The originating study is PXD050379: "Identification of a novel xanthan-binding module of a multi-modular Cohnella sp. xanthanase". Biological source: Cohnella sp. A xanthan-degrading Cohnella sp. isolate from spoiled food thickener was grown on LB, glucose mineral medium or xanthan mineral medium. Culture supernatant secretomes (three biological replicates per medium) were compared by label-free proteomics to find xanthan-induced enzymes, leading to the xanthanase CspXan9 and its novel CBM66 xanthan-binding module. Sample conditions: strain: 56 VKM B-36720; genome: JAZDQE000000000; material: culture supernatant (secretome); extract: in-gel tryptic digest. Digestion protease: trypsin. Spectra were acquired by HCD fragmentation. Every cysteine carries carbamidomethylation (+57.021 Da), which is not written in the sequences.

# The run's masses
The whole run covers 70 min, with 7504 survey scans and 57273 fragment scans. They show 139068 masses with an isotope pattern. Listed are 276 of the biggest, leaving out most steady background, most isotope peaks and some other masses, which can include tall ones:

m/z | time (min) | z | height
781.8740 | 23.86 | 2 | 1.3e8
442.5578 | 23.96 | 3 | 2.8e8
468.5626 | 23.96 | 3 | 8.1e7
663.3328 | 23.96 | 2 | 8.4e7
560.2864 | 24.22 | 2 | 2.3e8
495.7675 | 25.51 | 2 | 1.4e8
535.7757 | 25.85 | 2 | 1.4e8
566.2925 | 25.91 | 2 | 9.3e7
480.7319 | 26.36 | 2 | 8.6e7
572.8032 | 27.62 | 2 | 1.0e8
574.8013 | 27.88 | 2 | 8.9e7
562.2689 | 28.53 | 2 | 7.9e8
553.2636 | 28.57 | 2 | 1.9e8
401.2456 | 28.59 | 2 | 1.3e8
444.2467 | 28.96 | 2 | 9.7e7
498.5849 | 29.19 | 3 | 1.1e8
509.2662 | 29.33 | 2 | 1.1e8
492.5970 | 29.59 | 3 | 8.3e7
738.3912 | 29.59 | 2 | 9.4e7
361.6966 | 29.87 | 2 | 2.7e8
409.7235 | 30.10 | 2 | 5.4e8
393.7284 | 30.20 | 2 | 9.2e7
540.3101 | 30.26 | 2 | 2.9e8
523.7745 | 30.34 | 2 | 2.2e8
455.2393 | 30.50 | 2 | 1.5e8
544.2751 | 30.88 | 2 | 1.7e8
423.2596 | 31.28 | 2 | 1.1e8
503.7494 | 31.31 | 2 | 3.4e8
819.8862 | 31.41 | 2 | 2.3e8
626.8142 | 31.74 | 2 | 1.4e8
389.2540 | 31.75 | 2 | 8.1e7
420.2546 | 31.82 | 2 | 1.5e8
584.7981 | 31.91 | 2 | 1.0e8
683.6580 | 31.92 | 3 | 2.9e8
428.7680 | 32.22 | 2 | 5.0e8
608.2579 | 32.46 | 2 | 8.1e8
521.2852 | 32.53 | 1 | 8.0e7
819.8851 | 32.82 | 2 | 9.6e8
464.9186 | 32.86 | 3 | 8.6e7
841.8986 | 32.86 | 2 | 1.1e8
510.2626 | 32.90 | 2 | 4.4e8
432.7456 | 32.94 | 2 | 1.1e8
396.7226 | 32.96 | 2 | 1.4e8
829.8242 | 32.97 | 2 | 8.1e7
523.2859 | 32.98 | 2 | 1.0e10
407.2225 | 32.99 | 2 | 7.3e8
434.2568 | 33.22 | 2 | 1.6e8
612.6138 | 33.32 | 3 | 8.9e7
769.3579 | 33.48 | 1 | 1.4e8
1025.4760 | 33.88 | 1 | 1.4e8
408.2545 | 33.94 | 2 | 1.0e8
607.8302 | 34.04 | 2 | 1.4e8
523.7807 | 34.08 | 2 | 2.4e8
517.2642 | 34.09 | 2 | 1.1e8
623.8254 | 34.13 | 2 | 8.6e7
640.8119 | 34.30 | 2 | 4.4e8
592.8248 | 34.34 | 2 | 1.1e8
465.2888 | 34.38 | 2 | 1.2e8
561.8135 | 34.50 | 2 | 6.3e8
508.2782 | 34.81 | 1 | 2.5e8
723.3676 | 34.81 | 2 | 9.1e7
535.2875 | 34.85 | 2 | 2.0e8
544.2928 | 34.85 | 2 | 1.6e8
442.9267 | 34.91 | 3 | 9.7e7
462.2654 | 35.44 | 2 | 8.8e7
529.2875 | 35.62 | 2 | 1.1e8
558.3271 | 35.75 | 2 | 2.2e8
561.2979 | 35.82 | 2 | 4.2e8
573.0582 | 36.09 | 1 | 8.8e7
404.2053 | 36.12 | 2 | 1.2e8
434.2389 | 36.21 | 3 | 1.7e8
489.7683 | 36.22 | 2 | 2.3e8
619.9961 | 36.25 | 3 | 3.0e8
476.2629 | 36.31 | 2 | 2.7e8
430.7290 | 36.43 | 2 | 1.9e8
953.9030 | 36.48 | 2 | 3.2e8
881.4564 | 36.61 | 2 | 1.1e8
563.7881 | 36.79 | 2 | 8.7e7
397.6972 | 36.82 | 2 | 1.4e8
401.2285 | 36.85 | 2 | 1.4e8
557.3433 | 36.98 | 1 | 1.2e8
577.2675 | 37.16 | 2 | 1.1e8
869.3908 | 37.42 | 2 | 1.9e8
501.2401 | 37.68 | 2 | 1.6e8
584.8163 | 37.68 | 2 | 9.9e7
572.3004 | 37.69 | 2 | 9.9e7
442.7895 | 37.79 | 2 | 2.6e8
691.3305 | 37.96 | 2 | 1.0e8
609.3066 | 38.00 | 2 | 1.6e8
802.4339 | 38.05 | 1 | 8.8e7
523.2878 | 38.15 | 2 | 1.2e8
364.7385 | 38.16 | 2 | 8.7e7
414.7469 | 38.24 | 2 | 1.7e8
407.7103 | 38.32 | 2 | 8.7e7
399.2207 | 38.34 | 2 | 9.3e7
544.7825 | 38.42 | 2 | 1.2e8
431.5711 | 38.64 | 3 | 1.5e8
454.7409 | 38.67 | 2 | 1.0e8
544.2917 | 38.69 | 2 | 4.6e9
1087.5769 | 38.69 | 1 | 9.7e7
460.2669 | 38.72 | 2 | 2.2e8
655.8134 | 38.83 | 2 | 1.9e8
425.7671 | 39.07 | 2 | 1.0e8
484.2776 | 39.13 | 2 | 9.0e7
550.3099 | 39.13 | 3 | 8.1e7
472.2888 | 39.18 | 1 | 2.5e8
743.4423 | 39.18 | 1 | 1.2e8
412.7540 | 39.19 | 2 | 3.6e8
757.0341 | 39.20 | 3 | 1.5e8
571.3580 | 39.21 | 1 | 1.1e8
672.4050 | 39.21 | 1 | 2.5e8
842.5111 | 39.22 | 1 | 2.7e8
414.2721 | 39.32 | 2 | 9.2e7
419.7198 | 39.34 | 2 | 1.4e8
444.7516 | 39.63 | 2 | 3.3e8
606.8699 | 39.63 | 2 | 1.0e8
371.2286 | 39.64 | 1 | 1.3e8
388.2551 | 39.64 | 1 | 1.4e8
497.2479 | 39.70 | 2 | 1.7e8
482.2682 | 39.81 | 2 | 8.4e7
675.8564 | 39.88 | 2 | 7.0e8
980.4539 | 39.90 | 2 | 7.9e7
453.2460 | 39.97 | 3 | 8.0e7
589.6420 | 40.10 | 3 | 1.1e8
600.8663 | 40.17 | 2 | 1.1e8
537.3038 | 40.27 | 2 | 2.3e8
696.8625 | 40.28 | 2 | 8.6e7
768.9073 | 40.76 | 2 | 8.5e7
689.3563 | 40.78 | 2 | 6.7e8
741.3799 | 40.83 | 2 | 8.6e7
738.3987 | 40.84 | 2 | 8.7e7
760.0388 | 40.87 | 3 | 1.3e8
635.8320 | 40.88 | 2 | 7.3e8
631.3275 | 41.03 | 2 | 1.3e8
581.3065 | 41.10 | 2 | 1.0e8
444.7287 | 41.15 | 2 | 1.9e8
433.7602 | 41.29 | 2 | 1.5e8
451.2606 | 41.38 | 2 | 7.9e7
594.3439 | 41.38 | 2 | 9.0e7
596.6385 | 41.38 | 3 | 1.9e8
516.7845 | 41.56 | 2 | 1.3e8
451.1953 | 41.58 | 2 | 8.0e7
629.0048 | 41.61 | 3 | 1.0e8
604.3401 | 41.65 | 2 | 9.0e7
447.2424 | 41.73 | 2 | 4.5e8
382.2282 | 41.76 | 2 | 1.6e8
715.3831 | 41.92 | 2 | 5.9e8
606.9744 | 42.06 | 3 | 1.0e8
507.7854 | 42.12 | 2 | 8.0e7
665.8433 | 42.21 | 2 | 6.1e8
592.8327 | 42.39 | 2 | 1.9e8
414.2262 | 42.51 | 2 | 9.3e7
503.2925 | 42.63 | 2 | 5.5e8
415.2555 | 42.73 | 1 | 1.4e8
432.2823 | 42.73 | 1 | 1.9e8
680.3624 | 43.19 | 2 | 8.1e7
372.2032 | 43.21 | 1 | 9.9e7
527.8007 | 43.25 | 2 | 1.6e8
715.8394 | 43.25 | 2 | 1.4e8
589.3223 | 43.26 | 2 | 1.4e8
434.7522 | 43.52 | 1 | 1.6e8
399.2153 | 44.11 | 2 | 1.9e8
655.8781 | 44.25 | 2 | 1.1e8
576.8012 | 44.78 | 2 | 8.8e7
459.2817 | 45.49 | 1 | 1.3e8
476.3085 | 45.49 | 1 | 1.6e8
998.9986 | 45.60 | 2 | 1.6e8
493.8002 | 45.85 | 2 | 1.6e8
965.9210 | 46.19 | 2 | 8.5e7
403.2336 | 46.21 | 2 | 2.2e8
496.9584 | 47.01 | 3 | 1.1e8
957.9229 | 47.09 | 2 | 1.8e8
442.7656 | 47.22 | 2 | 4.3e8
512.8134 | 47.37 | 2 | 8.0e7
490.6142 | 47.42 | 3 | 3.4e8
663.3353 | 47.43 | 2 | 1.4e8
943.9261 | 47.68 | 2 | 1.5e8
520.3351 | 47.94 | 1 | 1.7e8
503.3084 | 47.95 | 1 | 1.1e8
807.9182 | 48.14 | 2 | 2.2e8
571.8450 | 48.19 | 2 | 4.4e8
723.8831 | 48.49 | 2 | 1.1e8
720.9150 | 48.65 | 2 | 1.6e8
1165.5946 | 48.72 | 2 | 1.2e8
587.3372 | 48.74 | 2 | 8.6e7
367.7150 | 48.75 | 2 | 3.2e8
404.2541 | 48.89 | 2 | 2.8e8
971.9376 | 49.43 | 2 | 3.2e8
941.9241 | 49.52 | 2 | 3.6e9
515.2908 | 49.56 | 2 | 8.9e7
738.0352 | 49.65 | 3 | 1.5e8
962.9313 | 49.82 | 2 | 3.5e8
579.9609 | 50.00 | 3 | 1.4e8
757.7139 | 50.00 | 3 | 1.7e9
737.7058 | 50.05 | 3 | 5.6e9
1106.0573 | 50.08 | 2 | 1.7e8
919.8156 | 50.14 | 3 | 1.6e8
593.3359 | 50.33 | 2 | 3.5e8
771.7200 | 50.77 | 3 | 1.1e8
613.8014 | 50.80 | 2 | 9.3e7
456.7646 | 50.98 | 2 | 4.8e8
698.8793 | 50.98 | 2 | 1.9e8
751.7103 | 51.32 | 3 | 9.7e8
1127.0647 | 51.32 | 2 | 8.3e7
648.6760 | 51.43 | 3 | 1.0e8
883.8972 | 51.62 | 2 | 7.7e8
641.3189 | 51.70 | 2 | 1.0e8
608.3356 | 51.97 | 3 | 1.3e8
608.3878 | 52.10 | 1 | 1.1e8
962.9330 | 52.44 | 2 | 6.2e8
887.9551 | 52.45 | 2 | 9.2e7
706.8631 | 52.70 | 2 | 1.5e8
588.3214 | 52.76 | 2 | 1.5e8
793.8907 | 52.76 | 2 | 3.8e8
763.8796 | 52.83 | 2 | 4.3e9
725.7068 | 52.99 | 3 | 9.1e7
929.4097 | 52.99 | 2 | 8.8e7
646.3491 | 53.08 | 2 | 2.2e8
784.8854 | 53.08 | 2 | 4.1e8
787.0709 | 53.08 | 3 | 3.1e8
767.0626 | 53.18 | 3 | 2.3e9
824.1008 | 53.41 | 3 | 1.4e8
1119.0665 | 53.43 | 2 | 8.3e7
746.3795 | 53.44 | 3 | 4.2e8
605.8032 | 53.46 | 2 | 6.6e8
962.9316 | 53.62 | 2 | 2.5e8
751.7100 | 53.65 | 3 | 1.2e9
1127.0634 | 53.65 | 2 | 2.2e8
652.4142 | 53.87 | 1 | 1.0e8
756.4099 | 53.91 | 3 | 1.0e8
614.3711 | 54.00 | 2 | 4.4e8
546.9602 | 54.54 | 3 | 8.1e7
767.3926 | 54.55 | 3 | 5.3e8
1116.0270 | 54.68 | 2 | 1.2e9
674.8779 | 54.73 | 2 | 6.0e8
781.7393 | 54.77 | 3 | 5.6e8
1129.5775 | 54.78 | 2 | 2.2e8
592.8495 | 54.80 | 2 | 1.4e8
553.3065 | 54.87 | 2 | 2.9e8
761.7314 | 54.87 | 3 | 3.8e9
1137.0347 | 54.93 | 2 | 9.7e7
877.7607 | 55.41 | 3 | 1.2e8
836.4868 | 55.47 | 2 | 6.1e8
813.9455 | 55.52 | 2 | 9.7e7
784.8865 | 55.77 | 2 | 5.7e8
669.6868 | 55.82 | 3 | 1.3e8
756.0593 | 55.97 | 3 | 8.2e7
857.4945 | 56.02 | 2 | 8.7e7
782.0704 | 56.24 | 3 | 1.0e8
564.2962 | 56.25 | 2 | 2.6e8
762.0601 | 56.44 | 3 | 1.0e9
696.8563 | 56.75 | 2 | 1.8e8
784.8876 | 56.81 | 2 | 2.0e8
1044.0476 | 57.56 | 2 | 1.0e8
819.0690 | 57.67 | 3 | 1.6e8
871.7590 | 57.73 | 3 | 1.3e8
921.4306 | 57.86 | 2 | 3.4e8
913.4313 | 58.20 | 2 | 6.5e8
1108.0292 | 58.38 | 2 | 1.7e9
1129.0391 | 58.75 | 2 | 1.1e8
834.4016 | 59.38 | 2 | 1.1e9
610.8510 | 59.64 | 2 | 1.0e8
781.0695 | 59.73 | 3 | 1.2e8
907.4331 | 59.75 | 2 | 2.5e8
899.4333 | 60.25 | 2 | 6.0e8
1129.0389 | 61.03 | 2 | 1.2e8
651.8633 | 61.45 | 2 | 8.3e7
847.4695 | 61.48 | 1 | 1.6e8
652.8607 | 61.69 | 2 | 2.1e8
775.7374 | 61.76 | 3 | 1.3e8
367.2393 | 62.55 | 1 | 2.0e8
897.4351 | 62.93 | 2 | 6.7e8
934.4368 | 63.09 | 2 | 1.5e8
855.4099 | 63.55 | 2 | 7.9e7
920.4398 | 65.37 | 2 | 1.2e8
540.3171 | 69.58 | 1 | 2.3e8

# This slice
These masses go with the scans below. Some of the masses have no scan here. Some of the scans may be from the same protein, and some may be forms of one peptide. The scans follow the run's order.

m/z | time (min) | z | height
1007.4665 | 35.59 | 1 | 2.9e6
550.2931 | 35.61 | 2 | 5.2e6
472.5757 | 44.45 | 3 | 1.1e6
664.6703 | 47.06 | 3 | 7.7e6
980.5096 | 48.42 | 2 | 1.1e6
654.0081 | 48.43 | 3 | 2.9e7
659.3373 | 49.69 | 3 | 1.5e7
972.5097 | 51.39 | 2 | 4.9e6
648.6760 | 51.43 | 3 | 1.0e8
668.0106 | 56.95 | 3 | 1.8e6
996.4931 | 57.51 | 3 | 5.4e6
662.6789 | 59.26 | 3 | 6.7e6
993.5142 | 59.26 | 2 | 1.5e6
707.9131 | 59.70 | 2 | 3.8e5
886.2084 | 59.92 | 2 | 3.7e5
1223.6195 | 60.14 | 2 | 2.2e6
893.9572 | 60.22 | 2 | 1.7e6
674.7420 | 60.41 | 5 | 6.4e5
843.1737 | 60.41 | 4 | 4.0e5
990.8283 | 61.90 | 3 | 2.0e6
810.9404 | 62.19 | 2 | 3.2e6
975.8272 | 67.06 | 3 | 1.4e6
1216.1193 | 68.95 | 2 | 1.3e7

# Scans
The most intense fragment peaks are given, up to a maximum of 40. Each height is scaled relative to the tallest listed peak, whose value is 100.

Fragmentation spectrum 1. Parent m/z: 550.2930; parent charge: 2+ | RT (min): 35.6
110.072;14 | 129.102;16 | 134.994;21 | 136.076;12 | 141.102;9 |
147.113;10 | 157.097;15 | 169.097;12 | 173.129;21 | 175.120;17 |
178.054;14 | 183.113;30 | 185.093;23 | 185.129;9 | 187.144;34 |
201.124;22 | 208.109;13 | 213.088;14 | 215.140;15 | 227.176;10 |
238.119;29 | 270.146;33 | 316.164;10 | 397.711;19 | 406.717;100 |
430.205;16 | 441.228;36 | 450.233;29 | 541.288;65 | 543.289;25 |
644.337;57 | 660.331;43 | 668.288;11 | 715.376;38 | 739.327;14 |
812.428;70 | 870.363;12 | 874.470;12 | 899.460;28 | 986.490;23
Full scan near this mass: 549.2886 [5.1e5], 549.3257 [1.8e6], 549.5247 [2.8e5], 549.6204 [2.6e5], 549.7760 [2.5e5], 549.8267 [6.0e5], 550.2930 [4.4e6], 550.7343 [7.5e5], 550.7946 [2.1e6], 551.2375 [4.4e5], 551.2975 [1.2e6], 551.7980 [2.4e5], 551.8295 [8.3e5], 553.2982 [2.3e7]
Sequence: QPTIGEVAER, probability 0.80
Protein: RNA polymerase sigma factor (sigF, A0ABT6TF10, Cohnella hashimotonis), if the peptide is right
Assigned peaks: [(175.12, "y1"), (208.11, "b2-H2O"), (541.29, "prec-H2O++"), (660.33, "y6"), (874.47, "y8")]

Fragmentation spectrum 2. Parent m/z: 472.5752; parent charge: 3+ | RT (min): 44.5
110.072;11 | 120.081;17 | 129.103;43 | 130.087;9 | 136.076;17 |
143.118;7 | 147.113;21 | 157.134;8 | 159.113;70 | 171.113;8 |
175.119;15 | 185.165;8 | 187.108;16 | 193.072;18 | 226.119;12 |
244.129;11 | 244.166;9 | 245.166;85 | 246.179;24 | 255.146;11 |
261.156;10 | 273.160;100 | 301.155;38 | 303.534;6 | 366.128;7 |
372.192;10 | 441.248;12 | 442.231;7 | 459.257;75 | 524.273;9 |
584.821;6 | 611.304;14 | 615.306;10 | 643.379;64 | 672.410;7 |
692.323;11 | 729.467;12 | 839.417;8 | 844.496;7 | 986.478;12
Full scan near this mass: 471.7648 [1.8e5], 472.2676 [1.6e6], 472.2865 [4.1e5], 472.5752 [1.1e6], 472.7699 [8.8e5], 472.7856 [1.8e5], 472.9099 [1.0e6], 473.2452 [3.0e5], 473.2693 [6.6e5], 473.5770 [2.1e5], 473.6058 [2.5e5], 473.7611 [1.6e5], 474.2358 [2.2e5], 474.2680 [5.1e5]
Sequence: SVDKFDLSYDVK, probability 0.99
Protein: a variant or close relative of RNA polymerase sigma factor (sigF, A0ABT6TF10, Cohnella hashimotonis)
Assigned peaks: [(120.08, "immonium F"), (129.10, "y1-H2O"), (130.09, "y1-NH3"), (136.08, "immonium Y"), (147.11, "y1"), (159.11, "a2"), (187.11, "b2"), (246.18, "y2"), (366.13, "internal SYD"), (524.27, "y4"), (611.30, "y5"), (615.31, "y10++"), (692.32, "b6"), (839.42, "y7"), (986.48, "y8")]

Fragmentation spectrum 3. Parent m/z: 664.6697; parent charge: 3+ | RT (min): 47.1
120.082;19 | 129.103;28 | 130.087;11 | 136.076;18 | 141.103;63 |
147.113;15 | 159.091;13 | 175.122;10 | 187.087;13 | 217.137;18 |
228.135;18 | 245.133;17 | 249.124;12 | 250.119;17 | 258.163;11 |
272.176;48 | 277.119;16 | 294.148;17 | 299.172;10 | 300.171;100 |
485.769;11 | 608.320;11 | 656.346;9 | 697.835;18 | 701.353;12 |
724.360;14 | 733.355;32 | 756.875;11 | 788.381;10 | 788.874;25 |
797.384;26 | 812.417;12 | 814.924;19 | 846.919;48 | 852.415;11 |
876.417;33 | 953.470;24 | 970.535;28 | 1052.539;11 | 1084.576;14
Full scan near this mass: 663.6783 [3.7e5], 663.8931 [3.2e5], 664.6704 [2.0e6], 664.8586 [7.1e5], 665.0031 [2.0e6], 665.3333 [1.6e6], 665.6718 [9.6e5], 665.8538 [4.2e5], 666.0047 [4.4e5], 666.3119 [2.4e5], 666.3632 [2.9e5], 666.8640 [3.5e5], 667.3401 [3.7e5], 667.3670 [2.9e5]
Sequence: IWVQAATW[Dioxidation]KPGADIEM[Oxidation]K, probability 0.35
Protein: ABC transporter substrate-binding protein (KB449_19570, A0ABT6TMN1, Cohnella hashimotonis), if the peptide is right
Assigned peaks: [(129.10, "y1-H2O"), (130.09, "y1-NH3"), (147.11, "y1"), (159.09, "immonium W"), (228.14, "internal VQ"), (272.18, "a2"), (277.12, "y2-NH3"), (294.15, "y2"), (299.17, "internal VQA"), (300.17, "b2"), (697.84, "y12++"), (701.35, "y13-CH4SO++"), (733.36, "y13++"), (788.38, "y14-H2O++"), (788.87, "y14-NH3++"), (797.38, "y14++"), (812.42, "y8-CH4SO"), (814.92, "y15-CH4SO++"), (846.92, "y15++"), (876.42, "y8")]

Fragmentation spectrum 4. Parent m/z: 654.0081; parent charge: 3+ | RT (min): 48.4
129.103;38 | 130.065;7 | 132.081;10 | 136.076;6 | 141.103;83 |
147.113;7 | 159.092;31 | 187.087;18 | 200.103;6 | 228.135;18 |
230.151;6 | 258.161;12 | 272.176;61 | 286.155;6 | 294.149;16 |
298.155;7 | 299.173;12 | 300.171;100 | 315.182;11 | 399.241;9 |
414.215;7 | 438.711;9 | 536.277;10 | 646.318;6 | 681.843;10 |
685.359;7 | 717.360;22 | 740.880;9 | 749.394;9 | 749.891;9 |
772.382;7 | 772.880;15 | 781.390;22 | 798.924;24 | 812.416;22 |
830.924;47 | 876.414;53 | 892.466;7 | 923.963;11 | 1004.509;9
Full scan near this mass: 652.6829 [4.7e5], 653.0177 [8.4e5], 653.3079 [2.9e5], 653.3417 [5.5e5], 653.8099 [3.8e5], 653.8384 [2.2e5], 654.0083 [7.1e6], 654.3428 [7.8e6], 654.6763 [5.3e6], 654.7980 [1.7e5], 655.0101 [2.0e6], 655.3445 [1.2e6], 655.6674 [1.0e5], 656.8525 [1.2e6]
Sequence: IWVQAATWKPGADIEM[Oxidation]K, probability 0.99
Protein: ABC transporter substrate-binding protein (KB449_19570, A0ABT6TMN1, Cohnella hashimotonis)
Assigned peaks: [(129.10, "y1-H2O"), (147.11, "y1"), (159.09, "immonium W"), (200.10, "internal QA"), (228.14, "internal VQ"), (230.15, "y2-CH4SO"), (258.16, "internal WV-CO"), (272.18, "a2"), (286.16, "internal WV"), (294.15, "y2"), (299.17, "internal VQA"), (300.17, "b2"), (315.18, "internal WK"), (399.24, "b3"), (414.22, "internal WVQ"), (438.71, "y8++"), (536.28, "y4"), (646.32, "y11++"), (681.84, "y12++"), (685.36, "y13-CH4SO++"), (717.36, "y13++"), (749.39, "y14-CH4SO++"), (749.89, "y14-CH4SO++ M+1"), (772.38, "y14-H2O++"), (772.88, "y14-NH3++"), (781.39, "y14++"), (798.92, "y15-CH4SO++"), (812.42, "y8-CH4SO"), (830.92, "y15++"), (876.41, "y8"), (923.96, "y16++"), (1004.51, "y9")]

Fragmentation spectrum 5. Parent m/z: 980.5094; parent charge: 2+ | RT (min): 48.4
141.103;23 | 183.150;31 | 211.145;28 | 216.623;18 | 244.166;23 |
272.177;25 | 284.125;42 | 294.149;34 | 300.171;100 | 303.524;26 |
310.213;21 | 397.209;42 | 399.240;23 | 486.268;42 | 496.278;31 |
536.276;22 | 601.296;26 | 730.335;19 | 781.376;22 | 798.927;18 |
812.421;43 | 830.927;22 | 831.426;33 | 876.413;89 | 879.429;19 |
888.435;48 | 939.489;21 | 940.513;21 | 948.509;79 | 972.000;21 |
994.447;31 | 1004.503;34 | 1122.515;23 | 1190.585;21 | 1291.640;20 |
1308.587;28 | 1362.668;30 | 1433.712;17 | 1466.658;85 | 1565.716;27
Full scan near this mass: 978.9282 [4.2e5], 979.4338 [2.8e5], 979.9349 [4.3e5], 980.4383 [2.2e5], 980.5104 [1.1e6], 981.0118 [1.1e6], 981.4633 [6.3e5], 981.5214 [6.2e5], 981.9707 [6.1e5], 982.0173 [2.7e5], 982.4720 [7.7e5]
Same neutral mass as scan 4, at another charge and at about the same time. Recurring here: that scan's b2, b3, y2, y4, y8, y9 and y15++.
Sequence: IWVQAATWKPGADIEM[Oxidation]K, probability 0.99
Protein: ABC transporter substrate-binding protein (KB449_19570, A0ABT6TMN1, Cohnella hashimotonis)
Assigned peaks: [(272.18, "a2"), (294.15, "y2"), (300.17, "b2"), (399.24, "b3"), (536.28, "y4"), (798.93, "y15-CH4SO++"), (812.42, "y8-CH4SO"), (830.93, "y15++"), (831.43, "y15++ M+1"), (876.41, "y8"), (940.51, "y9-CH4SO"), (948.51, "prec-CH4SO++"), (972.00, "prec-NH3++"), (1004.50, "y9"), (1190.59, "y10"), (1291.64, "y11"), (1362.67, "y12"), (1433.71, "y13")]

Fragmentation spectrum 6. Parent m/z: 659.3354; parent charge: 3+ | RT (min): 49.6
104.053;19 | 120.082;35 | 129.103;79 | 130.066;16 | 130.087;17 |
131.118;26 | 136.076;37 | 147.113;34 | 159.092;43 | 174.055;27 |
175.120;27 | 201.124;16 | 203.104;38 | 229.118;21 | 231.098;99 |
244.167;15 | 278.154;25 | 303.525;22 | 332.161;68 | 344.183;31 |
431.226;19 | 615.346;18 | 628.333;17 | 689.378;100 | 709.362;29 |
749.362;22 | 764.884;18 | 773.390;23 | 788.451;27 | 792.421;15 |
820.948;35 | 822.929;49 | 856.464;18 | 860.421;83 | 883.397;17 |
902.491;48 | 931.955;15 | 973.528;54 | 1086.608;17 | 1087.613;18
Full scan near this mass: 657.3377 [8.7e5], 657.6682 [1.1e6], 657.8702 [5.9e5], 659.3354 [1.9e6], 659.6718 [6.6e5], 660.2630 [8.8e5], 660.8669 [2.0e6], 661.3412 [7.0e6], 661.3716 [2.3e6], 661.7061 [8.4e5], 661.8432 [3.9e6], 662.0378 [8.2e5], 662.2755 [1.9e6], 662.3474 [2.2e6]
Sequence: IW[Dioxidation]VQAATWKPGADIEMK, probability 0.40
Protein: ABC transporter substrate-binding protein (KB449_19570, A0ABT6TMN1, Cohnella hashimotonis), if the peptide is right
Assigned peaks: [(104.05, "immonium M"), (129.10, "y1-H2O"), (130.09, "y1-NH3"), (147.11, "y1"), (159.09, "immonium W"), (278.15, "y2"), (332.16, "b2"), (431.23, "b3"), (709.36, "y13++"), (764.88, "y14-NH3++"), (773.39, "y14++"), (822.93, "y15++"), (860.42, "y8"), (931.96, "y16++")]

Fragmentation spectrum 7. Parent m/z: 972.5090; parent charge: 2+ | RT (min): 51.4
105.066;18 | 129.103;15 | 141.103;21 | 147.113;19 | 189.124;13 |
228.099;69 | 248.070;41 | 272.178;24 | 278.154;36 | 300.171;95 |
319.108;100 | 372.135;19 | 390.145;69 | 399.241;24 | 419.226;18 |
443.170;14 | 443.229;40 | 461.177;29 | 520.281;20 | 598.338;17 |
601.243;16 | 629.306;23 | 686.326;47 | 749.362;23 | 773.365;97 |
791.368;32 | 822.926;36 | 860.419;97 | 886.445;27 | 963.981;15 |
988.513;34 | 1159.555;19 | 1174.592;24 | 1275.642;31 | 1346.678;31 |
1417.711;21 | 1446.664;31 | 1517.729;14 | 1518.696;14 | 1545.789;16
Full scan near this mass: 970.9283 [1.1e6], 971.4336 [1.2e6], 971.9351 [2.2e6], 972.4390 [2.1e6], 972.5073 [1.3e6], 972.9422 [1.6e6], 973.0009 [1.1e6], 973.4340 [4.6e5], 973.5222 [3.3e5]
Against scan 4, the neutral mass is about 16.00 Da lighter. Recurring here: that scan's b2, b3 and y1. Moved by the same mass, divided by the ion's charge: that scan's y2 to 278.15, y4 to 520.28, y8 to 860.42, y9 to 988.51, y15++ to 822.93.
Sequence: IWVQAATWKPGADIEMK, probability 0.99
Protein: ABC transporter substrate-binding protein (KB449_19570, A0ABT6TMN1, Cohnella hashimotonis)
Assigned peaks: [(129.10, "y1-H2O"), (147.11, "y1"), (272.18, "a2"), (278.15, "y2"), (300.17, "b2"), (399.24, "b3"), (520.28, "y4"), (598.34, "b5"), (822.93, "y15++"), (860.42, "y8"), (988.51, "y9"), (1174.59, "y10"), (1275.64, "y11"), (1346.68, "y12"), (1417.71, "y13"), (1545.79, "y14")]

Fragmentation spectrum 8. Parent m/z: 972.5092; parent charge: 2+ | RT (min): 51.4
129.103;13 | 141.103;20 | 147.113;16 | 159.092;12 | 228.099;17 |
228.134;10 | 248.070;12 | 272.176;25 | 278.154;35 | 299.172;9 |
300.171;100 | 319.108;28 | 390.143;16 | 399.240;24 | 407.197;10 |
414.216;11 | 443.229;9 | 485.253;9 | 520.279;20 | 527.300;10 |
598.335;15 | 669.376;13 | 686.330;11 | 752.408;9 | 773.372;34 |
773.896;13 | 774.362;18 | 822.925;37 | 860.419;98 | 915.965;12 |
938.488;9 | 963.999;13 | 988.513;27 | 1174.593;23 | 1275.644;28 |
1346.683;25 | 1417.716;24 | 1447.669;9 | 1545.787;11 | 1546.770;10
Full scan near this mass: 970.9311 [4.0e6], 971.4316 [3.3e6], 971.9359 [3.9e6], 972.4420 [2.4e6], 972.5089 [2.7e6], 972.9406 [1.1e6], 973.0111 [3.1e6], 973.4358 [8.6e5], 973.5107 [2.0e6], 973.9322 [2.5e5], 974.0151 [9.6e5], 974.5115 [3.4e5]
Same precursor as scan 7 and at about the same time. Recurring here: scan 7's y8, y9, y10, y11, y12, y13, y14 and y15++.
Sequence: IWVQAATWKPGADIEMK, probability 0.99
Protein: ABC transporter substrate-binding protein (KB449_19570, A0ABT6TMN1, Cohnella hashimotonis)
Assigned peaks: [(129.10, "y1-H2O"), (147.11, "y1"), (159.09, "immonium W"), (228.13, "internal VQ"), (272.18, "a2"), (278.15, "y2"), (299.17, "internal VQA"), (300.17, "b2"), (399.24, "b3"), (407.20, "y3"), (414.22, "internal WVQ"), (485.25, "internal WVQA"), (520.28, "y4"), (527.30, "b4"), (598.34, "b5"), (669.38, "b6"), (752.41, "b7-H2O"), (822.93, "y15++"), (860.42, "y8"), (915.97, "y16++"), (938.49, "b8-H2O"), (964.00, "prec-NH3++"), (988.51, "y9"), (1174.59, "y10"), (1275.64, "y11"), (1346.68, "y12"), (1417.72, "y13"), (1545.79, "y14")]

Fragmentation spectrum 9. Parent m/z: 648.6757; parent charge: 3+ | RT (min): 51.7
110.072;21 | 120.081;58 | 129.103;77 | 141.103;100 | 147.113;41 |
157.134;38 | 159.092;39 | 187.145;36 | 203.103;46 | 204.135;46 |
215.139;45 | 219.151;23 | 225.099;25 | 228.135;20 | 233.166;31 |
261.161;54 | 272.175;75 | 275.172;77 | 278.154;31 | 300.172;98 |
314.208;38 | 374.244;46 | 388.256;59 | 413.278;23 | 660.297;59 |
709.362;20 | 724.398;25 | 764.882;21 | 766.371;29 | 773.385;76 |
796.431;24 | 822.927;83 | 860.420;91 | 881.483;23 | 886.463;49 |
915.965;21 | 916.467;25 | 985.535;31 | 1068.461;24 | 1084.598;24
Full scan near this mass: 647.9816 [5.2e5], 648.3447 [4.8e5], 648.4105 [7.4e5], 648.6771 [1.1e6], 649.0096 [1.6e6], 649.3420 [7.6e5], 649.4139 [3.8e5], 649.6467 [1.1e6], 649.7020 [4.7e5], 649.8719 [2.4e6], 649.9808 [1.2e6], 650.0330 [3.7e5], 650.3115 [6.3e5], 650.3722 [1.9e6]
The same neutral mass as scan 8, in a different charge state and at about the same time. The peaks in common include scan 8's b2, y1, y2, y8, y15++ and y16++.
Sequence: IWVQAATWKPGADIEMK, probability 0.90
Protein: ABC transporter substrate-binding protein (KB449_19570, A0ABT6TMN1, Cohnella hashimotonis)
Assigned peaks: [(129.10, "y1-H2O"), (147.11, "y1"), (159.09, "immonium W"), (272.18, "a2"), (278.15, "y2"), (300.17, "b2"), (709.36, "y13++"), (764.88, "y14-NH3++"), (773.39, "y14++"), (822.93, "y15++"), (860.42, "y8"), (915.97, "y16++"), (916.47, "y16++ M+1"), (1084.60, "b9")]

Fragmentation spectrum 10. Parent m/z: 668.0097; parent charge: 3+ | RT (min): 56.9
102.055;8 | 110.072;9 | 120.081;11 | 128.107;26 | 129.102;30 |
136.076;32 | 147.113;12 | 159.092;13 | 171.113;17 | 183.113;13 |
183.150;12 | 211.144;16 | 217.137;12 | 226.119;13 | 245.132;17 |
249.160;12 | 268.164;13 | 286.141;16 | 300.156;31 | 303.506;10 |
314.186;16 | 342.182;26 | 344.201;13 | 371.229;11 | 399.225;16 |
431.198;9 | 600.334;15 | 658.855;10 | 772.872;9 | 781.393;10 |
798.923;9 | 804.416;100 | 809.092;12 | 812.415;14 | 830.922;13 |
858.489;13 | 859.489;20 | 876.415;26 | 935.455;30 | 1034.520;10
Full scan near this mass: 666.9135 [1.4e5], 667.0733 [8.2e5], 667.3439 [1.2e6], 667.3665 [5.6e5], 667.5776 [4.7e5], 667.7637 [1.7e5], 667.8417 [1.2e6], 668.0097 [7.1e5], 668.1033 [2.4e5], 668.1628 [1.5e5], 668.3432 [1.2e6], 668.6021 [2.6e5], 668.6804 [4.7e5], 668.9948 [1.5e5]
Sequence: [Acetyl]-IWVQAATWKPGADIEM[Oxidation]K, probability 0.25; else [Acetyl]-IWVQAATWKP[Oxidation]GADIEMK, probability 0.10
Protein: ABC transporter substrate-binding protein (KB449_19570, A0ABT6TMN1, Cohnella hashimotonis), if the peptide is right
Assigned peaks under the best match: [(102.06, "immonium E"), (128.11, "a1"), (129.10, "y1-H2O"), (147.11, "y1"), (159.09, "immonium W"), (226.12, "internal PGA"), (300.16, "internal ADI"), (314.19, "a2"), (342.18, "b2"), (772.87, "y14-NH3++"), (781.39, "y14++"), (798.92, "y15-CH4SO++"), (812.42, "y8-CH4SO"), (830.92, "y15++"), (876.42, "y8")]

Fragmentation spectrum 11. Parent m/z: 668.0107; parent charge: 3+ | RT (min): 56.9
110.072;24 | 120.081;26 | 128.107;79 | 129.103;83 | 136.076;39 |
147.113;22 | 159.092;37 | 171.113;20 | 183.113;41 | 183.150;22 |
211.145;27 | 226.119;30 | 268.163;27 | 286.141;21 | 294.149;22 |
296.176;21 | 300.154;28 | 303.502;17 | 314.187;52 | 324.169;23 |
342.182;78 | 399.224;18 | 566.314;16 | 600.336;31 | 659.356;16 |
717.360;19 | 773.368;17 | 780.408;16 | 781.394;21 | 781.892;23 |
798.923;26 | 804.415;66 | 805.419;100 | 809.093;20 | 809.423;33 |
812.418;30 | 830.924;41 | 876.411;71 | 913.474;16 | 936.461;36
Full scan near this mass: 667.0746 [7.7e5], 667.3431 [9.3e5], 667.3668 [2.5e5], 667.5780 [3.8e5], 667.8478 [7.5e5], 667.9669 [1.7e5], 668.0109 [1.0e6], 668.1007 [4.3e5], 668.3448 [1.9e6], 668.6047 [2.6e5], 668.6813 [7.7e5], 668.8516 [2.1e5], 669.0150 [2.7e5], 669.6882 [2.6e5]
Sequence: [Acetyl]-IWVQAATWKPGADIEM[Oxidation]K, probability 0.35
Protein: ABC transporter substrate-binding protein (KB449_19570, A0ABT6TMN1, Cohnella hashimotonis), if the peptide is right
Assigned peaks: [(128.11, "a1"), (129.10, "y1-H2O"), (147.11, "y1"), (159.09, "immonium W"), (226.12, "internal PGA"), (294.15, "y2"), (300.15, "internal ADI"), (314.19, "a2"), (324.17, "b2-H2O"), (342.18, "b2"), (717.36, "y13++"), (781.39, "y14++"), (781.89, "y14++ M+1"), (798.92, "y15-CH4SO++"), (812.42, "y8-CH4SO"), (830.92, "y15++"), (876.41, "y8")]

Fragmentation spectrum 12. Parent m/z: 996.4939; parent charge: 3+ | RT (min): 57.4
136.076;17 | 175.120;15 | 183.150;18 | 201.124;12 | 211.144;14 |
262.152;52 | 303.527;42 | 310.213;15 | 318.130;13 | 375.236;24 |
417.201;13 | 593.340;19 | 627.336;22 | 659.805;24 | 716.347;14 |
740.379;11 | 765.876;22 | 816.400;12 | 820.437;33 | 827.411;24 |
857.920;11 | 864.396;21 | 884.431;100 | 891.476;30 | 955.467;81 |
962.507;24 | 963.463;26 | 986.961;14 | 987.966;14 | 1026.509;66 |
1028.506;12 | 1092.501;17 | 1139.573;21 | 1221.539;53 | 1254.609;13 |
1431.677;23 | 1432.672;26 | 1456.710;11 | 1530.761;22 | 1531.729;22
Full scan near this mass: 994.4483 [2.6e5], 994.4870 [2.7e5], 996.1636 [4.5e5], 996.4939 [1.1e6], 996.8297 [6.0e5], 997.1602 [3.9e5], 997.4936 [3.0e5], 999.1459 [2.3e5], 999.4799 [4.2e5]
Sequence: YDYVSHVVEEPIVTTDLAAGSM[Oxidation]FAISR with an M+1 precursor, probability 0.99
Protein: ABC transporter substrate-binding protein (KB449_19570, A0ABT6TMN1, Cohnella hashimotonis)
Assigned peaks: [(136.08, "immonium Y"), (175.12, "y1"), (183.15, "internal PI-CO"), (201.12, "internal VT"), (211.14, "internal PI"), (262.15, "y2"), (310.21, "internal PIV"), (318.13, "internal TTD"), (375.24, "y3"), (417.20, "internal VTTD"), (593.34, "y5"), (627.34, "internal PIVTTD"), (659.81, "b11++"), (716.35, "b12++"), (740.38, "y6"), (765.88, "b13++"), (816.40, "b14++"), (820.44, "y8-CH4SO"), (827.41, "y7"), (857.92, "b15-H2O++"), (864.40, "b7"), (884.43, "y8"), (891.48, "y9-CH4SO"), (955.47, "y9"), (962.51, "y10-CH4SO"), (963.46, "b8"), (1026.51, "y10"), (1092.50, "b9"), (1139.57, "y11"), (1221.54, "b10"), (1254.61, "y12"), (1431.68, "b12"), (1432.67, "b12 M+1"), (1456.71, "y14"), (1530.76, "b13")]

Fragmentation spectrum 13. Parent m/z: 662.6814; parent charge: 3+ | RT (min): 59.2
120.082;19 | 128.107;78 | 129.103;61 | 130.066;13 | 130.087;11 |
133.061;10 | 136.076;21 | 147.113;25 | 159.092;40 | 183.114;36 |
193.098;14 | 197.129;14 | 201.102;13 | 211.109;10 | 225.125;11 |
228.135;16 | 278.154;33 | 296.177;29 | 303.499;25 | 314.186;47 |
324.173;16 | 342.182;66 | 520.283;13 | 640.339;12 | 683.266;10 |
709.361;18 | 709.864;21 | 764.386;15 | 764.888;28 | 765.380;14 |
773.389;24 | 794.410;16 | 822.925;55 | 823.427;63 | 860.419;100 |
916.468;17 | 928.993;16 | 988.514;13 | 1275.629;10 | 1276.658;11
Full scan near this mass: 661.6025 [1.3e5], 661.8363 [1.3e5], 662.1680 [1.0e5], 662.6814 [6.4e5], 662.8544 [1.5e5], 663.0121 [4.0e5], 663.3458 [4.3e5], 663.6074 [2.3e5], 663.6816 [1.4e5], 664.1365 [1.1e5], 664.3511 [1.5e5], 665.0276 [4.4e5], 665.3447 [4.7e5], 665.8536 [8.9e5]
Compared with scan 9, this peptide measures about 42.02 Da heavier. Shared peaks include scan 9's y1, y2, y8, y13++, y14++ and y15++. Shifted by that mass: scan 9's b2 to 342.18.
Sequence: [Acetyl]-IWVQAATWKPGADIEMK, probability 0.75
Protein: ABC transporter substrate-binding protein (KB449_19570, A0ABT6TMN1, Cohnella hashimotonis), if the peptide is right
Assigned peaks: [(128.11, "a1"), (129.10, "y1-H2O"), (130.09, "y1-NH3"), (147.11, "y1"), (159.09, "immonium W"), (228.14, "internal VQ"), (278.15, "y2"), (314.19, "a2"), (324.17, "b2-H2O"), (342.18, "b2"), (520.28, "y4"), (709.36, "y13++"), (709.86, "y13++ M+1"), (764.39, "y14-H2O++"), (764.89, "y14-H2O++ M+1"), (773.39, "y14++"), (822.93, "y15++"), (823.43, "y15++ M+1"), (860.42, "y8"), (988.51, "y9")]

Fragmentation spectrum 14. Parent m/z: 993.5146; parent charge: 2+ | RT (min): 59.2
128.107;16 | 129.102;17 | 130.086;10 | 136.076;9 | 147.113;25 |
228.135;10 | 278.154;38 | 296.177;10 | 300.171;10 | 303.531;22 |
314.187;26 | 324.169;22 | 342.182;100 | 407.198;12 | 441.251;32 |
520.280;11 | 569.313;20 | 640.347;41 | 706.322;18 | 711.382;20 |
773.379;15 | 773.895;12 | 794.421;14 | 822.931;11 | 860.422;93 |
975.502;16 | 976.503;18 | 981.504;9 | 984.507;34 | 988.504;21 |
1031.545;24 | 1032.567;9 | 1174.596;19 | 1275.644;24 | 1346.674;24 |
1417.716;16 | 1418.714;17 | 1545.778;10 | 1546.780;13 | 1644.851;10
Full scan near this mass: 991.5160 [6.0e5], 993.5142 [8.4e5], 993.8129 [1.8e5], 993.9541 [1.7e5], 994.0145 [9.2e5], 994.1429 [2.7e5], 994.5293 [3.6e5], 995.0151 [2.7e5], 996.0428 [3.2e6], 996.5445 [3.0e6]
Relative to scan 9, the neutral mass is about 42.01 Da heavier. Shared peaks include that scan's y1, y2, y8 and y15++. Shifted by that mass: scan 9's b2 to 342.18.
Sequence: [Acetyl]-IWVQAATWKPGADIEMK, probability 0.90
Protein: ABC transporter substrate-binding protein (KB449_19570, A0ABT6TMN1, Cohnella hashimotonis)
Assigned peaks: [(128.11, "a1"), (129.10, "y1-H2O"), (130.09, "y1-NH3"), (147.11, "y1"), (228.14, "internal VQ"), (278.15, "y2"), (314.19, "a2"), (324.17, "b2-H2O"), (342.18, "b2"), (407.20, "y3"), (441.25, "b3"), (520.28, "y4"), (569.31, "b4"), (640.35, "b5"), (711.38, "b6"), (794.42, "b7-H2O"), (822.93, "y15++"), (860.42, "y8"), (984.51, "prec-H2O++"), (988.50, "y9"), (1174.60, "y10"), (1275.64, "y11"), (1346.67, "y12"), (1417.72, "y13"), (1418.71, "y13 M+1"), (1545.78, "y14"), (1546.78, "y14 M+1"), (1644.85, "y15")]

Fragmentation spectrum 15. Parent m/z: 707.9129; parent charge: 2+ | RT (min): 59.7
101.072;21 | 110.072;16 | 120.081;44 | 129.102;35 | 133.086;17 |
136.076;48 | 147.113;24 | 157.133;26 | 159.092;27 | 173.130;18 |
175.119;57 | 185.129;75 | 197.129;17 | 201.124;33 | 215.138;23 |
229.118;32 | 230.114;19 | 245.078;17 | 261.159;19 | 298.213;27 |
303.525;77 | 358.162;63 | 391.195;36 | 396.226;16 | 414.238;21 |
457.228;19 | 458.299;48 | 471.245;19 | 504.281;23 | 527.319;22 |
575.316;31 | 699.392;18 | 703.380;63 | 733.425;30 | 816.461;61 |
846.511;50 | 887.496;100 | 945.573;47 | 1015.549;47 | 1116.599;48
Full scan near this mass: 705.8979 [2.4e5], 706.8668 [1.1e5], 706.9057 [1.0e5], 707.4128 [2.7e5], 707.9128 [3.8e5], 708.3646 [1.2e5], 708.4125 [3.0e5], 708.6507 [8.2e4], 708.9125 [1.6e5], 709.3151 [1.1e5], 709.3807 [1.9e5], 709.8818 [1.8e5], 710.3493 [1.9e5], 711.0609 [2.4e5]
Sequence: LALTQAIQALSER with an M+1 precursor, probability 0.99
Protein: RNA polymerase sigma factor (sigF, A0ABT6TF10, Cohnella hashimotonis)
Assigned peaks: [(101.07, "immonium Q"), (157.13, "a2"), (173.13, "internal LS-CO"), (175.12, "y1"), (185.13, "b2"), (197.13, "internal LT-H2O"), (201.12, "internal LS"), (215.14, "internal LT"), (230.11, "internal TQ"), (298.21, "b3"), (391.20, "y3"), (414.24, "internal ALTQ"), (504.28, "y4"), (527.32, "b5"), (575.32, "y5"), (703.38, "y6"), (816.46, "y7"), (887.50, "y8"), (1015.55, "y9"), (1116.60, "y10")]

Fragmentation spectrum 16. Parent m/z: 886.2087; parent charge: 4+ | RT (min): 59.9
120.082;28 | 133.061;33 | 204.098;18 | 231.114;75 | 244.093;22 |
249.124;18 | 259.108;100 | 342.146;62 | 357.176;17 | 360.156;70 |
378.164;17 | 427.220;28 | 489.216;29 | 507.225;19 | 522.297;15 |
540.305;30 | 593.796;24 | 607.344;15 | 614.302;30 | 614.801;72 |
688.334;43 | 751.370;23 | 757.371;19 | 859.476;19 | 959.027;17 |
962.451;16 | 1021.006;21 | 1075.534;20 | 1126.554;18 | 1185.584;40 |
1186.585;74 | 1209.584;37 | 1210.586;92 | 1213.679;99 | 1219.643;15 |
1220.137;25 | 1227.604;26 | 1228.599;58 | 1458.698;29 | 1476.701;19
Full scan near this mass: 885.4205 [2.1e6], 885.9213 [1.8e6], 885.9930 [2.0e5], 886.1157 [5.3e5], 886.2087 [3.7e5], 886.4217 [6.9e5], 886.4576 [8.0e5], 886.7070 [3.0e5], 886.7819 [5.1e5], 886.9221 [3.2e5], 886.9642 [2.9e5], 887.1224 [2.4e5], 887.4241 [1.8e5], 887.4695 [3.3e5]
Sequence: NEITQM[Oxidation]TAVVTEYQSIFTGAVKNPEKLLDER with an M+1 precursor, probability 0.45
Protein: ABC transporter substrate-binding protein (KB449_19570, A0ABT6TMN1, Cohnella hashimotonis), if the peptide is right
Assigned peaks: [(120.08, "immonium F"), (244.09, "b2"), (357.18, "b3"), (959.03, "y17++"), (1186.59, "b11-H2O"), (1219.64, "y21++"), (1220.14, "y21++ M+1")]

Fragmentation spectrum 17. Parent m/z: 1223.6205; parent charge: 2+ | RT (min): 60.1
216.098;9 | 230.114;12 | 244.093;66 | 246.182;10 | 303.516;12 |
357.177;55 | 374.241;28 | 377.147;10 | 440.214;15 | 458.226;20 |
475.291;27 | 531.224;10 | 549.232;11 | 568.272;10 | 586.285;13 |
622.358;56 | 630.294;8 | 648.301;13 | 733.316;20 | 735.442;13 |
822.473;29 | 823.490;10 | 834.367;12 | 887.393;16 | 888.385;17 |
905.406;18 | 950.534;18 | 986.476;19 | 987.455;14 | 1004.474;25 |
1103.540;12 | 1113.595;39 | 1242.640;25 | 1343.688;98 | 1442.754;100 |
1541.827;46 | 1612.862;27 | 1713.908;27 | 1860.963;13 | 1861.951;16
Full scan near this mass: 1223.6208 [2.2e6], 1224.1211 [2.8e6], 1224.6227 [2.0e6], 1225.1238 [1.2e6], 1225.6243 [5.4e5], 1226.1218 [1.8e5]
Sequence: NEITQM[Oxidation]TAVVTEYQSIFTGAVK, probability 0.99
Protein: ABC transporter substrate-binding protein (KB449_19570, A0ABT6TMN1, Cohnella hashimotonis)
Assigned peaks: [(216.10, "a2"), (230.11, "internal TQ"), (244.09, "b2"), (246.18, "y2"), (357.18, "b3"), (374.24, "y4"), (377.15, "internal TQM[Oxidation]"), (440.21, "b4-H2O"), (458.23, "b4"), (475.29, "y5"), (568.27, "b5-H2O"), (586.29, "b5"), (622.36, "y6"), (733.32, "b6"), (735.44, "y7"), (822.47, "y8"), (834.37, "b7"), (887.39, "b8-H2O"), (888.39, "b8-NH3"), (905.41, "b8"), (950.53, "y9"), (987.46, "b9-NH3"), (1004.47, "b9"), (1103.54, "b10"), (1113.60, "y10"), (1242.64, "y11"), (1343.69, "y12"), (1442.75, "y13"), (1541.83, "y14"), (1612.86, "y15"), (1713.91, "y16")]

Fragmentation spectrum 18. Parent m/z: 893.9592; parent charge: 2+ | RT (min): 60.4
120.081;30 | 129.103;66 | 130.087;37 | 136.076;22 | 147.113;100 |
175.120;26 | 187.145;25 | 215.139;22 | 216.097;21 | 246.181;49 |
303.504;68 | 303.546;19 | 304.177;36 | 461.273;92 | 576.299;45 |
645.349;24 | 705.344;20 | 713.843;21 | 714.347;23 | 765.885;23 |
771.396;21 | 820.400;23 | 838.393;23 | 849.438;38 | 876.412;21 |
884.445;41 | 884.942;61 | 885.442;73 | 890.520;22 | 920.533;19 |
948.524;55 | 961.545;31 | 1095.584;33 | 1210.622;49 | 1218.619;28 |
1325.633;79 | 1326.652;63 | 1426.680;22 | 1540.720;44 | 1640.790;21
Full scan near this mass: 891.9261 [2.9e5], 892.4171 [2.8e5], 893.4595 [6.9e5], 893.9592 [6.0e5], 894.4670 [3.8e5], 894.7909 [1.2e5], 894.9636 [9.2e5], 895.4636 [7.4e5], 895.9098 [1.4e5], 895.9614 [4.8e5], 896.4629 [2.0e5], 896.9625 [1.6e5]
Sequence: RFPLM[Oxidation]GFVFDEANVK with an M+1 precursor, probability 0.65
Protein: ABC transporter substrate-binding protein (KB449_19570, A0ABT6TMN1, Cohnella hashimotonis), if the peptide is right
Assigned peaks: [(120.08, "immonium F"), (129.10, "y1-H2O"), (130.09, "y1-NH3"), (147.11, "y1"), (246.18, "y2"), (304.18, "b2"), (713.84, "b12++"), (714.35, "b12++ M+1"), (820.40, "b14++"), (884.45, "prec-H2O++"), (884.94, "prec-NH3++"), (885.44, "prec-NH3++ M+1"), (1426.68, "b12"), (1540.72, "b13")]

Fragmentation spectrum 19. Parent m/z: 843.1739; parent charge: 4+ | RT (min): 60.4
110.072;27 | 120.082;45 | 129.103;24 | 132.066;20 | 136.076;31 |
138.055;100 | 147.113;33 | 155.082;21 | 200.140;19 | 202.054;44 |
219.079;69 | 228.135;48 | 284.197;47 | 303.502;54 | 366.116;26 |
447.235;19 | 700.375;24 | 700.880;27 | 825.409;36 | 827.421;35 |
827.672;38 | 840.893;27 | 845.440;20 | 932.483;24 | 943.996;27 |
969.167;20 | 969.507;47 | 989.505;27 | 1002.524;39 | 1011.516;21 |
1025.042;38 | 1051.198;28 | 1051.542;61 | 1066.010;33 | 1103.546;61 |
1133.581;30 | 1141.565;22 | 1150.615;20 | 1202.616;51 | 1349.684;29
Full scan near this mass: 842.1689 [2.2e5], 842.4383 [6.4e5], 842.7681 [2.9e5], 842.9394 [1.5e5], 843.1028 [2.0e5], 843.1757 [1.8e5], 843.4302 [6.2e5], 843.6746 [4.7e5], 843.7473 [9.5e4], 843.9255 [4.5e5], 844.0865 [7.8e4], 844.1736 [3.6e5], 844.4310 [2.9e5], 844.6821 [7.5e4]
Sequence: AM[Oxidation]M[Oxidation]VLNYLHTDPYVINLFVNGIEDKHYK, probability 0.90
Protein: ABC transporter substrate-binding protein (KB449_19570, A0ABT6TMN1, Cohnella hashimotonis)
Assigned peaks: [(110.07, "immonium H"), (120.08, "immonium F"), (129.10, "y1-H2O"), (136.08, "immonium Y"), (147.11, "y1"), (155.08, "b2-CH4SO"), (200.14, "internal LN-CO"), (219.08, "b2"), (228.14, "internal LN"), (366.12, "b3"), (447.24, "y3"), (825.41, "y27++++"), (840.89, "b14++"), (932.48, "y7"), (969.17, "y24+++"), (969.51, "y24+++ M+1"), (989.51, "y8"), (1025.04, "y17++"), (1051.20, "y26+++"), (1051.54, "y26+++ M+1"), (1103.55, "y9"), (1202.62, "y10"), (1349.68, "y11")]

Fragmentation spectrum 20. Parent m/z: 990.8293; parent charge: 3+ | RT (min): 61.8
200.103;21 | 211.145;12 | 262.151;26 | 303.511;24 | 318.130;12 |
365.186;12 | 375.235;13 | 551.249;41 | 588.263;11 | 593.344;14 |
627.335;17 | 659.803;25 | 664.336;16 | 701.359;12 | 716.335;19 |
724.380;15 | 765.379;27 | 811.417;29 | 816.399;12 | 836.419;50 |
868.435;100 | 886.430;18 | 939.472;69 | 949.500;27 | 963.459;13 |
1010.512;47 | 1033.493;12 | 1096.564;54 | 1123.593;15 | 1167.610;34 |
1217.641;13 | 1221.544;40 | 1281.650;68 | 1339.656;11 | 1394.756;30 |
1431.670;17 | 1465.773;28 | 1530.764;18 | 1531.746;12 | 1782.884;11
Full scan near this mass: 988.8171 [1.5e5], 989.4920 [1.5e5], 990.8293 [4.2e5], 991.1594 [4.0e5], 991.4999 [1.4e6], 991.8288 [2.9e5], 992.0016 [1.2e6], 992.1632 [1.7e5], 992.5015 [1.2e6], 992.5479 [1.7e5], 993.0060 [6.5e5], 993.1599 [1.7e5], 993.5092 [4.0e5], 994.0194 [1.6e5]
Sequence: YDYVSHVVEEPIVTTDLAAGSMFAISR, probability 0.99
Protein: ABC transporter substrate-binding protein (KB449_19570, A0ABT6TMN1, Cohnella hashimotonis)
Assigned peaks: [(200.10, "internal AAG"), (211.15, "internal PI"), (262.15, "y2"), (318.13, "internal TTD"), (375.24, "y3"), (593.34, "y5"), (627.34, "internal PIVTTD"), (659.80, "b11++"), (716.34, "b12++"), (724.38, "y6"), (811.42, "y7"), (816.40, "b14++"), (868.44, "y8"), (939.47, "y9"), (963.46, "b8"), (1010.51, "y10"), (1123.59, "y11"), (1221.54, "b10"), (1339.66, "y13"), (1431.67, "b12"), (1530.76, "b13")]

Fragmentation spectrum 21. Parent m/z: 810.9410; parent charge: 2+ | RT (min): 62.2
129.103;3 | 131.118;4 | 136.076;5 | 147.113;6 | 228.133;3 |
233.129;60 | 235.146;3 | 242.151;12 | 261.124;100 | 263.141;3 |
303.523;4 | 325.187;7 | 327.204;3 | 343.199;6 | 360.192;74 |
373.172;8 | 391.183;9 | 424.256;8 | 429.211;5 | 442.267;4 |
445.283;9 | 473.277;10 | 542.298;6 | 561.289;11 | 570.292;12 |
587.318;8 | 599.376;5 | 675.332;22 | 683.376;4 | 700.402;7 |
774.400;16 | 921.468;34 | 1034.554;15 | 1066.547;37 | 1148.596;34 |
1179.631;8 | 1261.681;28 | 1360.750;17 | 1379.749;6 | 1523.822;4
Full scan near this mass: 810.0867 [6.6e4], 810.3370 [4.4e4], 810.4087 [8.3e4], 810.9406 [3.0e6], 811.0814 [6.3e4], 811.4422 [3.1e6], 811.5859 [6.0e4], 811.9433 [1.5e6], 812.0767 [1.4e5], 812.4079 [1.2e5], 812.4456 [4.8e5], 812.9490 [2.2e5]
Sequence: PYVINLFVNGIEDK, probability 0.99
Protein: ABC transporter substrate-binding protein (KB449_19570, A0ABT6TMN1, Cohnella hashimotonis)
Assigned peaks: [(129.10, "y1-H2O"), (136.08, "immonium Y"), (147.11, "y1"), (228.13, "internal IN"), (233.13, "a2"), (235.15, "internal YV-CO"), (261.12, "b2"), (263.14, "internal YV"), (327.20, "internal VIN"), (360.19, "b3"), (373.17, "y3-H2O"), (391.18, "y3"), (445.28, "a4"), (473.28, "b4"), (561.29, "y5"), (570.29, "b5-NH3"), (587.32, "b5"), (675.33, "y6"), (683.38, "b6-NH3"), (700.40, "b6"), (774.40, "y7"), (921.47, "y8"), (1034.55, "y9"), (1148.60, "y10"), (1261.68, "y11"), (1360.75, "y12"), (1523.82, "y13")]

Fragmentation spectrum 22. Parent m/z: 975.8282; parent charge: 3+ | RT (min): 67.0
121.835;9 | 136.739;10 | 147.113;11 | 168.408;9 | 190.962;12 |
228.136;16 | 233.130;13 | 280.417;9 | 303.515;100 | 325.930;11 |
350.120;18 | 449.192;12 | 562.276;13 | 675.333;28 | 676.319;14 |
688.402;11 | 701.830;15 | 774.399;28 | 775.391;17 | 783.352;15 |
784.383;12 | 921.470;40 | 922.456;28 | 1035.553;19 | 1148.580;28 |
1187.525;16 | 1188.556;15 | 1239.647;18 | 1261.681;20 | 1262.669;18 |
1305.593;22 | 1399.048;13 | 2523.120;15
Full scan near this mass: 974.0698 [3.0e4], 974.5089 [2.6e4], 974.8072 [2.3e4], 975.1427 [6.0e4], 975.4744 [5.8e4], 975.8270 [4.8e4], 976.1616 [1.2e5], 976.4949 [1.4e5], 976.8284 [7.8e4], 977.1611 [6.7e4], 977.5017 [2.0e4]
Compared with scan 21, the neutral mass is about 1304.60 Da heavier. The peaks in common include scan 21's y1, y6, y7, y8 and y11.
Sequence: AMM[Oxidation]VLNYLHTDPYVINLFVNGIEDK, probability 0.60; else AM[Oxidation]MVLNYLHTDPYVINLFVNGIEDK, probability 0.40
Protein: ABC transporter substrate-binding protein (KB449_19570, A0ABT6TMN1, Cohnella hashimotonis)
Assigned peaks under the best match: [(147.11, "y1"), (228.14, "internal LN"), (350.12, "b3"), (449.19, "b4"), (562.28, "b5"), (675.33, "y6"), (676.32, "b6"), (701.83, "b12++"), (774.40, "y7"), (783.35, "b13++"), (921.47, "y8"), (1261.68, "y11"), (1305.59, "b11")]

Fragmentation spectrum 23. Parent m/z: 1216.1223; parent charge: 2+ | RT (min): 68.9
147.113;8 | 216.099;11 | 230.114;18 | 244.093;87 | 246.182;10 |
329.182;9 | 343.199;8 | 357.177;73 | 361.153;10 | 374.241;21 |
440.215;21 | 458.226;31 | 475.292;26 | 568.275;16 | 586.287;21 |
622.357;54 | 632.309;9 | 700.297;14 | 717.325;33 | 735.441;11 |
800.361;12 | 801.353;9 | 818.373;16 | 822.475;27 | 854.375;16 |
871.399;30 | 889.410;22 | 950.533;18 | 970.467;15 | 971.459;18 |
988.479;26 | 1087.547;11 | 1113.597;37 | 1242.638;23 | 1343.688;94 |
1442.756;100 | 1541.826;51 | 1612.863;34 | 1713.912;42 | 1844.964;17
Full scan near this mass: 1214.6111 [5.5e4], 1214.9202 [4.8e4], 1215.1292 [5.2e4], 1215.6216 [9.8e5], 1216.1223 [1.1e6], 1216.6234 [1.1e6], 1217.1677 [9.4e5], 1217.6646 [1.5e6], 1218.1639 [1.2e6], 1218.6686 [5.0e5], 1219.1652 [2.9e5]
Sequence: NEITQMTAVVTEYQSIFTGAVK with an M+1 precursor, probability 0.99
Protein: ABC transporter substrate-binding protein (KB449_19570, A0ABT6TMN1, Cohnella hashimotonis)
Assigned peaks: [(147.11, "y1"), (216.10, "a2"), (230.11, "internal TQ"), (244.09, "b2"), (246.18, "y2"), (329.18, "a3"), (343.20, "internal ITQ"), (357.18, "b3"), (361.15, "internal TQM"), (374.24, "y4"), (440.22, "b4-H2O"), (458.23, "b4"), (475.29, "y5"), (568.28, "b5-H2O"), (586.29, "b5"), (622.36, "y6"), (700.30, "b6-NH3"), (717.33, "b6"), (735.44, "y7"), (800.36, "b7-H2O"), (801.35, "b7-NH3"), (818.37, "b7"), (822.48, "y8"), (871.40, "b8-H2O"), (889.41, "b8"), (950.53, "y9"), (970.47, "b9-H2O"), (971.46, "b9-NH3"), (988.48, "b9"), (1087.55, "b10"), (1113.60, "y10"), (1242.64, "y11"), (1343.69, "y12"), (1442.76, "y13"), (1541.83, "y14"), (1612.86, "y15"), (1713.91, "y16"), (1844.96, "y17")]

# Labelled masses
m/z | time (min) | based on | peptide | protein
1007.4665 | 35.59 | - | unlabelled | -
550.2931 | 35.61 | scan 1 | QPTIGEVAER (uncertain) | sigF, if the peptide is right
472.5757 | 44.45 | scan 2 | SVDKFDLSYDVK | a variant or close relative of sigF
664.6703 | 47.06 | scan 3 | IWVQAATW[Dioxidation]KPGADIEM[Oxidation]K (only a guess) | ABC transporter substrate-binding protein (A0ABT6TMN1), if the peptide is right
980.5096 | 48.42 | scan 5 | IWVQAATWKPGADIEM[Oxidation]K | ABC transporter substrate-binding protein (A0ABT6TMN1)
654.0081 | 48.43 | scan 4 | IWVQAATWKPGADIEM[Oxidation]K | ABC transporter substrate-binding protein (A0ABT6TMN1)
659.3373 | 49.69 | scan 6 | IW[Dioxidation]VQAATWKPGADIEMK (only a guess) | ABC transporter substrate-binding protein (A0ABT6TMN1), if the peptide is right
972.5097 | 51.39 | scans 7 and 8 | IWVQAATWKPGADIEMK | ABC transporter substrate-binding protein (A0ABT6TMN1)
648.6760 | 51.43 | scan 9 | IWVQAATWKPGADIEMK | ABC transporter substrate-binding protein (A0ABT6TMN1)
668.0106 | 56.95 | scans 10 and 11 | [Acetyl]-IWVQAATWKPGADIEM[Oxidation]K (only a guess) | ABC transporter substrate-binding protein (A0ABT6TMN1), if the peptide is right
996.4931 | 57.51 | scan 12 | YDYVSHVVEEPIVTTDLAAGSM[Oxidation]FAISR with an M+1 precursor | ABC transporter substrate-binding protein (A0ABT6TMN1)
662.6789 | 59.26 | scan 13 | [Acetyl]-IWVQAATWKPGADIEMK (uncertain) | ABC transporter substrate-binding protein (A0ABT6TMN1), if the peptide is right
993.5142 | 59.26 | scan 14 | [Acetyl]-IWVQAATWKPGADIEMK | ABC transporter substrate-binding protein (A0ABT6TMN1)
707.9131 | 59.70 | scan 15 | LALTQAIQALSER with an M+1 precursor | sigF
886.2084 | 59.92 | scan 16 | NEITQM[Oxidation]TAVVTEYQSIFTGAVKNPEKLLDER with an M+1 precursor (only a guess) | ABC transporter substrate-binding protein (A0ABT6TMN1), if the peptide is right
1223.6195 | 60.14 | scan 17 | NEITQM[Oxidation]TAVVTEYQSIFTGAVK | ABC transporter substrate-binding protein (A0ABT6TMN1)
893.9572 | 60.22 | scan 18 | RFPLM[Oxidation]GFVFDEANVK with an M+1 precursor (uncertain) | ABC transporter substrate-binding protein (A0ABT6TMN1), if the peptide is right
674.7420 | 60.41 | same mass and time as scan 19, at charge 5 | AM[Oxidation]M[Oxidation]VLNYLHTDPYVINLFVNGIEDKHYK | ABC transporter substrate-binding protein (A0ABT6TMN1)
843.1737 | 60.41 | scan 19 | AM[Oxidation]M[Oxidation]VLNYLHTDPYVINLFVNGIEDKHYK | ABC transporter substrate-binding protein (A0ABT6TMN1)
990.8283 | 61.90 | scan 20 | YDYVSHVVEEPIVTTDLAAGSMFAISR | ABC transporter substrate-binding protein (A0ABT6TMN1)
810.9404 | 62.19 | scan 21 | PYVINLFVNGIEDK | ABC transporter substrate-binding protein (A0ABT6TMN1)
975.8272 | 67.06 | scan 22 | AMM[Oxidation]VLNYLHTDPYVINLFVNGIEDK (site uncertain) | ABC transporter substrate-binding protein (A0ABT6TMN1)
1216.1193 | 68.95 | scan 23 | NEITQMTAVVTEYQSIFTGAVK with an M+1 precursor | ABC transporter substrate-binding protein (A0ABT6TMN1)

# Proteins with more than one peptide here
- Scans 2 and 15: 2 peptides of RNA polymerase sigma factor (sigF, A0ABT6TF10, Cohnella hashimotonis) or of its close relatives. Scan 1 may belong here too.
- Scans 4, 5, 7, 8, 9, 12, 14, 17, 19, 20, 21, 22 and 23: 6 peptides of ABC transporter substrate-binding protein (KB449_19570, A0ABT6TMN1, Cohnella hashimotonis). These scans cover residues 328-344, 351-377, 385-412 and 479-500 of its 538 residues. Scans 3, 6, 10, 11, 13, 16 and 18 may belong here too.